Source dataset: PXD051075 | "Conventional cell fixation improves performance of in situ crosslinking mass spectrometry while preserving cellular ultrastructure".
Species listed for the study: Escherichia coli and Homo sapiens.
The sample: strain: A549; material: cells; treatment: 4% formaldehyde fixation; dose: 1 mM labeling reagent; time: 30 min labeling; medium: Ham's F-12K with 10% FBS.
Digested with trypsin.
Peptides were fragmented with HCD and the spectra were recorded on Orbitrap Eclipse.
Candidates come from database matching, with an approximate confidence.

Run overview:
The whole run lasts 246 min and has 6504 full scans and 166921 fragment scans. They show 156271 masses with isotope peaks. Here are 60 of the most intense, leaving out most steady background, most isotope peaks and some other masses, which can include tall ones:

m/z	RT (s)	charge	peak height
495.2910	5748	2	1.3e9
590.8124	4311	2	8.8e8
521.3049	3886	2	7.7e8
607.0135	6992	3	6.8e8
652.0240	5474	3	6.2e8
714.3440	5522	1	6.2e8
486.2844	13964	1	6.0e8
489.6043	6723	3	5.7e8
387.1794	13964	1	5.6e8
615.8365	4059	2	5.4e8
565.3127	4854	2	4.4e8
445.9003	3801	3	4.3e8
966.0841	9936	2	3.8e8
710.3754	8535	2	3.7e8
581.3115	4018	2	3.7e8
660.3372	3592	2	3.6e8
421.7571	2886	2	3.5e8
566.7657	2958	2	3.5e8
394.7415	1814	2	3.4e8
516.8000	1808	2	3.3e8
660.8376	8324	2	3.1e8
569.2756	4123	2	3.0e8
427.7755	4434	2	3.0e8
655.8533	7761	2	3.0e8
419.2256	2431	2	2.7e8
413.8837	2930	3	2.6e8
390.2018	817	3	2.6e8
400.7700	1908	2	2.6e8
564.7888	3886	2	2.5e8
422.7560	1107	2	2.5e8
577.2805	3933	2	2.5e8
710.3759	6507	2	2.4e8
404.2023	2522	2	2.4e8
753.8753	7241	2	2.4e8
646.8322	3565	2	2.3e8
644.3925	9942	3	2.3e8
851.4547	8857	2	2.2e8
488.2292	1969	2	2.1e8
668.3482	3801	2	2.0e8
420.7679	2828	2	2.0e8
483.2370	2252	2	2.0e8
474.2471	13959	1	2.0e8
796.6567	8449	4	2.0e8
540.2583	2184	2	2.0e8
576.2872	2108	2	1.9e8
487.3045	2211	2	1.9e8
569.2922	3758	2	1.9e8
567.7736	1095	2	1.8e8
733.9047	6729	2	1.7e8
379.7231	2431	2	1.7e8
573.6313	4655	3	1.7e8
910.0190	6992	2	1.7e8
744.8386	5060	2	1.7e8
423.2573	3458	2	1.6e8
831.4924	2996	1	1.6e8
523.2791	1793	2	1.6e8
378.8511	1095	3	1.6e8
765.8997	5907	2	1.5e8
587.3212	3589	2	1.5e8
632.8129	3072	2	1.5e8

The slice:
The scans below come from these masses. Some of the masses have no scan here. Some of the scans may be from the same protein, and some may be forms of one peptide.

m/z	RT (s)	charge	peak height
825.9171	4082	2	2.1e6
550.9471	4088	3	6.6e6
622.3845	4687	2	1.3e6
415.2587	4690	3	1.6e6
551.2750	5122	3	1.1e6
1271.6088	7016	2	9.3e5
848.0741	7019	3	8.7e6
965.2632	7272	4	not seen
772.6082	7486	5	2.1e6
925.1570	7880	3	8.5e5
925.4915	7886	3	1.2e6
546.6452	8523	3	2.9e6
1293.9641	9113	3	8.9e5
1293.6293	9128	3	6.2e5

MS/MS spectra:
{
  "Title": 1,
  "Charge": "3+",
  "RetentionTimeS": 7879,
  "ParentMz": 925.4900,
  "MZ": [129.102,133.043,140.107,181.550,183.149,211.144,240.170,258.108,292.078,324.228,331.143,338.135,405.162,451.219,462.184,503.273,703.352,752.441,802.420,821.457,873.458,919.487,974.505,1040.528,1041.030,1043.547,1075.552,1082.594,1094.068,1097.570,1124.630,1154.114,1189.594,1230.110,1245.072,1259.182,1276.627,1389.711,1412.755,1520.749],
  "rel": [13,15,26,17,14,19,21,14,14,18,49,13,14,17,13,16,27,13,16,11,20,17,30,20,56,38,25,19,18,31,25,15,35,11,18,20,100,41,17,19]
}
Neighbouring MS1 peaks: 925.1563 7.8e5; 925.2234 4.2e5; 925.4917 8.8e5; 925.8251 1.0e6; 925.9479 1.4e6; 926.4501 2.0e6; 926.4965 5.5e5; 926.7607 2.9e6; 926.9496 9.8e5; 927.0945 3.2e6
Labelled peaks:
- 129.10: y1-H2O
- 258.11: b2
- 324.23: int PLL
- 338.14: b3-NH3
- 451.22: b4-NH3
- 919.49: parent-H2O+++
- 1041.03: y21++
- 1097.57: y22++
- 1124.63: b10
- 1154.11: y23++
- 1259.18: y25++
Proposed peptide: QEPLLIGSTK(+57.02)SNMGHPEPASGLAALAK - 25%; or QEPLLIGSTKSNMGH(+57.02)PEPASGLAALAK - 10%
Too few site-determining ions to place the modification firmly.
From: Fatty acid synthase (FASN, P49327), if the peptide is right

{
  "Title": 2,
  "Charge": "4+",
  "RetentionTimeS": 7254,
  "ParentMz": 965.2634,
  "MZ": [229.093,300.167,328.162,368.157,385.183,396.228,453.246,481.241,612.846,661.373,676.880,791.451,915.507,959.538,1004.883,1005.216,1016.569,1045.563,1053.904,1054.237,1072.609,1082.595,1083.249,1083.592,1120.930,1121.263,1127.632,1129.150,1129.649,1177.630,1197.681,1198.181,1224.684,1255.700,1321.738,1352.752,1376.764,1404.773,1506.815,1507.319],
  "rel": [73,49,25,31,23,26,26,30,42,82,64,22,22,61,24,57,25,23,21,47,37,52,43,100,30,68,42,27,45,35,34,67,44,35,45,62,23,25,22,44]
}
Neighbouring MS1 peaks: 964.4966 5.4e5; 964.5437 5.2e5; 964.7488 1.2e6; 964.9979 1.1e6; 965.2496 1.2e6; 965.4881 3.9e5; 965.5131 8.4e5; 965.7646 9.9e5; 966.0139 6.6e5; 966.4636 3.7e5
Labelled peaks:
- 229.09: b3
- 300.17: a4
- 328.16: b4
- 368.16: b5-NH3
- 385.18: b5
- 396.23: y7++
- 481.24: b6-NH3
- 612.85: y12++
- 661.37: y13++
- 791.45: y7
- 959.54: y9
- 1004.88: y29+++
- 1005.22: y29+++ M+1
- 1053.90: y30+++
- 1054.24: y30+++ M+1
- 1072.61: y20++
- 1120.93: y32+++
- 1121.26: y32+++ M+1
- 1127.63: y11
- 1129.15: y21++
- 1129.65: y21++ M+1
- 1177.63: y34+++
- 1197.68: y22++
- 1198.18: y22++ M+1
- 1224.68: y12
- 1321.74: y13
- 1404.77: y27++
- 1506.82: y29++
- 1507.32: y29++ M+1
Proposed peptide: GGNVGINSFGFGGSNVHIILRPNTQPPPAPAPHATLPR - 90%
From: Fatty acid synthase (FASN, P49327)

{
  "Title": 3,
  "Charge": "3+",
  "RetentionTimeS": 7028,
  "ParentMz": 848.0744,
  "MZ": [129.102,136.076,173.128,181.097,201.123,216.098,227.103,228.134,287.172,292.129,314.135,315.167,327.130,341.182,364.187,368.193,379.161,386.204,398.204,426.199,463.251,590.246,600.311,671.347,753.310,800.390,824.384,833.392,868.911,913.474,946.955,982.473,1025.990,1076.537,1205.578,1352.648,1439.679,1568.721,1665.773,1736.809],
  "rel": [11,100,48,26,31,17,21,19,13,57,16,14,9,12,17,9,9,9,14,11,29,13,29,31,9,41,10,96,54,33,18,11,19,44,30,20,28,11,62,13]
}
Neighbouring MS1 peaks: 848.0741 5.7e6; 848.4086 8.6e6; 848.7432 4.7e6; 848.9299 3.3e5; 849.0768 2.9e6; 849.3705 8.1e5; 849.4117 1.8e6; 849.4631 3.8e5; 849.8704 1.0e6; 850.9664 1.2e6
Labelled peaks:
- 129.10: y1-H2O
- 136.08: imm. Y
- 173.13: a2
- 201.12: b2
- 216.10: int QS
- 227.10: int PE
- 228.13: int AGV
- 287.17: y3-H2O
- 292.13: int YQ
- 314.14: int PES
- 315.17: int SAGV
- 364.19: b3
- 379.16: int YQS
- 463.25: y5
- 590.25: int PESFE
- 600.31: y6
- 671.35: y7
- 753.31: int PESFEY
- 800.39: y8
- 824.38: y15-H2O++
- 833.39: y15++
- 868.91: y16++
- 913.47: y9
- 946.96: y18++
- 982.47: y19++
- 1025.99: y20++
- 1076.54: y10
- 1205.58: y11
- 1352.65: y12
- 1439.68: y13
- 1568.72: y14
- 1665.77: y15
- 1736.81: y16
Proposed peptide: SLYQSAGVAPESFEYIEAHGTGTK - 99%
From: Fatty acid synthase (FASN, P49327)

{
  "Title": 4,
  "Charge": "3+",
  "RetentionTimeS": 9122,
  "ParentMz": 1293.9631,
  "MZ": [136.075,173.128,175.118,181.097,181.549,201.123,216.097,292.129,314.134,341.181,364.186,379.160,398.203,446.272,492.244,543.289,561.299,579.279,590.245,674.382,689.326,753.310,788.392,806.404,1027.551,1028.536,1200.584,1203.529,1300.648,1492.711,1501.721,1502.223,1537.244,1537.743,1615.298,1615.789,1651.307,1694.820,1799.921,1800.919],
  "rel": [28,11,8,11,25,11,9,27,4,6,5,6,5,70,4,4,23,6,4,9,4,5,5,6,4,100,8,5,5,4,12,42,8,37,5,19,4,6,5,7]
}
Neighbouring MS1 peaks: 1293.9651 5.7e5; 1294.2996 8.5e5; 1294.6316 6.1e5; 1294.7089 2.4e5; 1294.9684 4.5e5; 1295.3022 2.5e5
Labelled peaks:
- 136.08: imm. Y
- 173.13: a2
- 175.12: y1
- 201.12: b2
- 216.10: int QS
- 292.13: int YQ
- 314.13: int PES
- 364.19: b3
- 379.16: int YQS
- 446.27: y4
- 492.24: b4
- 543.29: y5-NH3
- 579.28: b5
- 590.25: int PESFE
- 689.33: b7-H2O
- 753.31: int PESFEY
- 788.39: b8-H2O
- 806.40: b8
- 1027.55: y9
- 1502.22: y27++
- 1537.74: y28++
- 1615.79: y30++
- 1651.31: y31++
- 1694.82: y32++
- 1800.92: y17
Proposed peptide: SLYQSAGVAPESFEYIEAHGTGTK(+58.01)VGDPQELNGITR - 25%
From: Fatty acid synthase (FASN, P49327), if the peptide is right

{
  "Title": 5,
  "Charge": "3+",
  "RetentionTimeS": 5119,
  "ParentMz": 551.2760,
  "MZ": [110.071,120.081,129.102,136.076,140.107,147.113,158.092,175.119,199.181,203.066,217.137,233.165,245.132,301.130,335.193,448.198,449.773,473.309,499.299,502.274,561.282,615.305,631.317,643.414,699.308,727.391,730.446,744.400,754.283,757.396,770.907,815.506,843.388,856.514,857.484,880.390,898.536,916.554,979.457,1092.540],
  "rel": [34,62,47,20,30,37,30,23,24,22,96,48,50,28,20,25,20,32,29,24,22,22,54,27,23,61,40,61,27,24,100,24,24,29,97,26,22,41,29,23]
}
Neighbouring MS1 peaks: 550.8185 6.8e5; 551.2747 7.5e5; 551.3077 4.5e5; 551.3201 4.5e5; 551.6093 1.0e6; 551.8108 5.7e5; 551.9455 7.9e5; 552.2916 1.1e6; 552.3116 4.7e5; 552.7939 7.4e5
Labelled peaks:
- 110.07: imm. H
- 129.10: y1-H2O
- 147.11: y1
- 203.07: b2
- 449.77: y10++
- 473.31: y5
- 643.41: y7
- 730.45: y8
- 754.28: b7
- 898.54: y10
Proposed peptide: SN(+0.98)MGHPEPASGLAALAK - 90%
From: Fatty acid synthase (FASN, P49327)

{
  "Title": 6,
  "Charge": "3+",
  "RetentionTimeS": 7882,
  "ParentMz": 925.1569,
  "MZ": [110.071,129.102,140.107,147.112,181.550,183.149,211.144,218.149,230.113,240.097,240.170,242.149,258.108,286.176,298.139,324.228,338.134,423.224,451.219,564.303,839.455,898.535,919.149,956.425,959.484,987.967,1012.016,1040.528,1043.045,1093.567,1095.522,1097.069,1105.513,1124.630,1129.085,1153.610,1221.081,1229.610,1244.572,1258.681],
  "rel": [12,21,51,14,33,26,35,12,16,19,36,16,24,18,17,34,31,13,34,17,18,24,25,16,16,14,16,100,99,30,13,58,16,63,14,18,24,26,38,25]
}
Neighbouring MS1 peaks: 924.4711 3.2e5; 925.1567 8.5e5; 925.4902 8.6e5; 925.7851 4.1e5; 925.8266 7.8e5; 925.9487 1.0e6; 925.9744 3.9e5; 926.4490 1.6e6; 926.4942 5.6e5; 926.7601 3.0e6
Labelled peaks:
- 110.07: imm. H
- 129.10: y1-H2O
- 147.11: y1
- 183.15: int PL-CO
- 211.14: int PL
- 218.15: y2
- 230.11: a2
- 240.10: b2-H2O
- 242.15: int GLA
- 258.11: b2
- 286.18: int TK(+56.03)
- 298.14: int EPA
- 324.23: int PLL
- 338.13: b3-NH3
- 451.22: b4-NH3
- 564.30: b5-NH3
- 839.46: y25+++
- 898.54: y10
- 919.15: parent-H2O+++
- 1012.02: y20++
- 1040.53: y21++
- 1097.07: y22++
- 1124.63: y12
- 1153.61: y23++
- 1258.68: y25++
Proposed peptide: QEPLLIGSTK(+56.03)SNMGHPEPASGLAALAK - 30%
From: Fatty acid synthase (FASN, P49327), if the peptide is right

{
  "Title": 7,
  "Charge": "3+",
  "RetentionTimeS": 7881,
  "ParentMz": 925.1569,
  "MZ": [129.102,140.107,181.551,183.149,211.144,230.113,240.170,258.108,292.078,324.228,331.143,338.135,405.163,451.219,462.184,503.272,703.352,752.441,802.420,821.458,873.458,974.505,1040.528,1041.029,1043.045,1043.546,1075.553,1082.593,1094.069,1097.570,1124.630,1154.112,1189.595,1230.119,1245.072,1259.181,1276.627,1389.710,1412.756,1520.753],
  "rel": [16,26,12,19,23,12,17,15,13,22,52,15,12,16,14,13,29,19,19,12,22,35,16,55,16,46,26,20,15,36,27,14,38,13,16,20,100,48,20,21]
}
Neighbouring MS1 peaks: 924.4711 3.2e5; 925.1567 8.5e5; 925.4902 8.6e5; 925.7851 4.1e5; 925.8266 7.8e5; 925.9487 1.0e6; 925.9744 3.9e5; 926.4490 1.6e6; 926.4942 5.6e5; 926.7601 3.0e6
Labelled peaks:
- 129.10: y1-H2O
- 230.11: a2
- 258.11: b2
- 338.14: b3-NH3
- 451.22: b4-NH3
- 1040.53: y21++
- 1124.63: y12
Proposed peptide: QEPLLIGSTK(+56.03)SNMGHPEPASGLAALAK - 30%
From: Fatty acid synthase (FASN, P49327), if the peptide is right

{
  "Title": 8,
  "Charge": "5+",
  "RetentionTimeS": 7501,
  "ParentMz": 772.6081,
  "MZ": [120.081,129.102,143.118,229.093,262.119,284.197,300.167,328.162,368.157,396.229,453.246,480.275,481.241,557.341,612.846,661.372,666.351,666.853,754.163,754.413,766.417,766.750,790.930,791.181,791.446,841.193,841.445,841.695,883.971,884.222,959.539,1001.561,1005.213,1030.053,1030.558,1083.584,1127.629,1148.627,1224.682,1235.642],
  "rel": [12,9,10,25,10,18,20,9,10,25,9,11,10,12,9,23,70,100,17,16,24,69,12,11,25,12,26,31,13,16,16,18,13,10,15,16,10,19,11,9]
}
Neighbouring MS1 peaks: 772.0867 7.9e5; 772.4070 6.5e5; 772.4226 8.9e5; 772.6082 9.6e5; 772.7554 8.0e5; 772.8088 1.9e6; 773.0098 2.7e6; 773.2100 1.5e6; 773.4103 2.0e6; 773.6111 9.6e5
Labelled peaks:
- 120.08: imm. F
- 229.09: b3
- 262.12: int GFG
- 300.17: a4
- 328.16: b4
- 368.16: b5-NH3
- 396.23: y7++
- 480.28: y9++
- 481.24: b6-NH3
- 557.34: y5
- 612.85: y12++
- 661.37: y13++
- 791.45: y7
- 959.54: y9
- 1005.21: y29+++
- 1127.63: y11
- 1224.68: y12
Proposed peptide: GGNVGINSFGFGGSN(+0.98)VHIILRPNTQPPPAPAPHATLPR - 10%; or GGNVGIN(+0.98)SFGFGGSNVHIILRPNTQPPPAPAPHATLPR - 10%; or GGNVGINSFGFGGSNVHIILRPN(+0.98)TQPPPAPAPHATLPR - 10%
Too few site-determining ions to place the modification firmly.
From: Fatty acid synthase (FASN, P49327), if the peptide is right

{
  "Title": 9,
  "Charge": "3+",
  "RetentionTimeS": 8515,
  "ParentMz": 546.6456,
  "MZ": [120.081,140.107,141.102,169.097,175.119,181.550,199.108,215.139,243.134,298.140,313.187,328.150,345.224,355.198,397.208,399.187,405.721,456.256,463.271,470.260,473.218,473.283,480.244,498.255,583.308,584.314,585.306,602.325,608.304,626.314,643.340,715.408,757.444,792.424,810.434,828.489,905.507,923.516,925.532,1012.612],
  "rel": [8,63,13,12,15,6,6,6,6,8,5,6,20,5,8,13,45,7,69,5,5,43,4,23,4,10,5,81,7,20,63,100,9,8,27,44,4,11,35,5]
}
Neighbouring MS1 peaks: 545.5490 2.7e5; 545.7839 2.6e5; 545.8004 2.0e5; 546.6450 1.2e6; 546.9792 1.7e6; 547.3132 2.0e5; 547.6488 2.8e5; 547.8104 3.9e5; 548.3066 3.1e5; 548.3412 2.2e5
Labelled peaks:
- 175.12: y1
- 199.11: b2
- 215.14: int LE-CO
- 243.13: int LE
- 298.14: int PEA
- 313.19: int QK(+56.03)
- 328.15: b3
- 345.22: y3
- 397.21: b7-NH3++
- 399.19: b4
- 405.72: b7++
- 456.26: y4-NH3
- 470.26: a5
- 473.28: y4
- 480.24: b5-H2O
- 498.26: b5
- 584.31: y5-H2O
- 602.33: y5
- 608.30: b6-H2O
- 626.31: b6
- 715.41: y6
- 792.42: b7-H2O
- 810.43: b7
- 828.49: y7
- 905.51: b8-H2O
- 923.52: b8
- 1012.61: y8
Proposed peptide: TPEAVQK(+56.03)LLEQGLR - 90%
From: Fatty acid synthase (FASN, P49327)

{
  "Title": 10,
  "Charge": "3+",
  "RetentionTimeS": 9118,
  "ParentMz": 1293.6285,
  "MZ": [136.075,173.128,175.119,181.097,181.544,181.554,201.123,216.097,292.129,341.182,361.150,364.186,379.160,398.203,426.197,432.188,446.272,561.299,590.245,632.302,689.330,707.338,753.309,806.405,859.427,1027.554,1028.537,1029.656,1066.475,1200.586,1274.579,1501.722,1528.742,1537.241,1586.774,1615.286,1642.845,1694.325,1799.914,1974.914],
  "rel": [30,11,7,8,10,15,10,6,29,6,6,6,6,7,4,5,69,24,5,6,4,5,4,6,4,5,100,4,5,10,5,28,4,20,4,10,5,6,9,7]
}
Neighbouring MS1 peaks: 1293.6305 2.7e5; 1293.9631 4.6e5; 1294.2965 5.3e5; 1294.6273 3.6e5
Labelled peaks:
- 136.08: imm. Y
- 173.13: a2
- 175.12: y1
- 201.12: b2
- 216.10: int QS
- 292.13: int YQ
- 361.15: int YQS-H2O
- 364.19: b3
- 379.16: int YQS
- 446.27: y4
- 590.25: int PESFE
- 632.30: b6-H2O
- 689.33: b7-H2O
- 707.34: b7
- 753.31: int PESFEY
- 806.41: b8
- 859.43: b9-H2O
- 1027.55: y9
- 1501.72: y27++
- 1528.74: y28-NH3++
- 1537.24: y28++
- 1586.77: y29++
- 1615.29: y30++
- 1694.33: y32++
- 1799.91: y17
Proposed peptide: SLYQSAGVAPESFEYIEAHGTGTK(+57.02)VGDPQELNGITR - 30%; or SLYQSAGVAPESFEYIEAHGTGTKVGD(+57.02)PQELNGITR - 5%
Too few site-determining ions to place the modification firmly.
From: Fatty acid synthase (FASN, P49327), if the peptide is right

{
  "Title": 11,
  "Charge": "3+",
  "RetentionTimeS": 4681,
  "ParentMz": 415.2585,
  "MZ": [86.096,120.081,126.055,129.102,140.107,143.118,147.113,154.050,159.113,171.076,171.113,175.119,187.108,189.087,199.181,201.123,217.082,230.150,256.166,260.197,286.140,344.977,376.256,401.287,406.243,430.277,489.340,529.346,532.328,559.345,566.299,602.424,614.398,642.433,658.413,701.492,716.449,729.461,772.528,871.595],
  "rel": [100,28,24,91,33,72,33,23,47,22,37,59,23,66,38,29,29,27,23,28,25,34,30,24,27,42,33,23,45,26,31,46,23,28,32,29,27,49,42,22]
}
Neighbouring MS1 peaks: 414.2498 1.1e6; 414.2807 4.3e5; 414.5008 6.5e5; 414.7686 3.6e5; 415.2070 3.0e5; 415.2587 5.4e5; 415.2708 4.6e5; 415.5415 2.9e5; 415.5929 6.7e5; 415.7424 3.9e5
Labelled peaks:
- 86.10: imm. L/I
- 129.10: y1-H2O
- 147.11: y1
- 189.09: a2
- 217.08: b2
- 256.17: int GVV
- 286.14: int EGV
- 376.26: y3
- 489.34: y4
- 602.42: y5
- 701.49: y6
- 772.53: y7
- 871.60: y8
Proposed peptide: SEGVVAVLLTKK - 99%
From: Fatty acid synthase (FASN, P49327)

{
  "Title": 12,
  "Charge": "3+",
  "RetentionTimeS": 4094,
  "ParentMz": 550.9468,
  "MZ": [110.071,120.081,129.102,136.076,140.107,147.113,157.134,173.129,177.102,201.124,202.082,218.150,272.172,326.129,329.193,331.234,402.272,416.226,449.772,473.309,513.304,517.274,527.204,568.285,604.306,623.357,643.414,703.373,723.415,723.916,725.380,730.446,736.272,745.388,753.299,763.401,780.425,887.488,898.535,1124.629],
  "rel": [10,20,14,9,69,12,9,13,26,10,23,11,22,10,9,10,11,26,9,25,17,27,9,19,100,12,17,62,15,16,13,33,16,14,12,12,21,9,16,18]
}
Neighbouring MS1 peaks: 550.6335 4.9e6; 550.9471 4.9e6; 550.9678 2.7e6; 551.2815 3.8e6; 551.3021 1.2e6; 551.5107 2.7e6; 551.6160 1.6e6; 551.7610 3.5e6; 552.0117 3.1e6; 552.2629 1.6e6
Against scan 5, this peptide measures about 0.99 Da lighter. Recurring here: scan 5's y1, y5, y7, y8, y10 and y10++. Moved by the same mass: scan 5's b2 to 202.08, b7 to 753.30.
Labelled peaks:
- 110.07: imm. H
- 129.10: y1-H2O
- 147.11: y1
- 201.12: y2-NH3
- 202.08: b2
- 218.15: y2
- 326.13: int MGH
- 331.23: y3
- 402.27: y4
- 449.77: y10++
- 473.31: y5
- 527.20: b5
- 643.41: y7
- 725.38: y15++
- 730.45: y8
- 736.27: b7-NH3
- 753.30: b7
- 898.54: y10
- 1124.63: y12
Proposed peptide: SNMGHPEPASGLAALAK - 99%
From: Fatty acid synthase (FASN, P49327)

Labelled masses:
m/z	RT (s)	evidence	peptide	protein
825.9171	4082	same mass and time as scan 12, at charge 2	SNMGHPEPASGLAALAK	FASN
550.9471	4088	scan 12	SNMGHPEPASGLAALAK	FASN
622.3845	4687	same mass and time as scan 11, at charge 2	SEGVVAVLLTKK	FASN
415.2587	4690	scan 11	SEGVVAVLLTKK	FASN
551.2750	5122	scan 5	SN(+0.98)MGHPEPASGLAALAK	FASN
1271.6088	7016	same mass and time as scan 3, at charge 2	SLYQSAGVAPESFEYIEAHGTGTK	FASN
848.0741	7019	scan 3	SLYQSAGVAPESFEYIEAHGTGTK	FASN
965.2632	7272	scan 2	GGNVGINSFGFGGSNVHIILRPNTQPPPAPAPHATLPR	FASN
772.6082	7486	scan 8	GGNVGINSFGFGGSN(+0.98)VHIILRPNTQPPPAPAPHATLPR (only a guess)	FASN, if the peptide is right
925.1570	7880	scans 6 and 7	QEPLLIGSTK(+56.03)SNMGHPEPASGLAALAK (only a guess)	FASN, if the peptide is right
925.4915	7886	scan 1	QEPLLIGSTK(+57.02)SNMGHPEPASGLAALAK (only a guess)	FASN, if the peptide is right
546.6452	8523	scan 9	TPEAVQK(+56.03)LLEQGLR	FASN
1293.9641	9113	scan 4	SLYQSAGVAPESFEYIEAHGTGTK(+58.01)VGDPQELNGITR (only a guess)	FASN, if the peptide is right
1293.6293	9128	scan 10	SLYQSAGVAPESFEYIEAHGTGTK(+57.02)VGDPQELNGITR (only a guess)	FASN, if the peptide is right

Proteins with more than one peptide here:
- Scans 2, 3, 5, 9, 11 and 12: 5 peptides of Fatty acid synthase (FASN, P49327). These scans cover residues 225-236, 275-298, 327-343, 385-422 and 430-443 of its 2511 residues. Scans 1, 4, 6, 7, 8 and 10 may belong here too.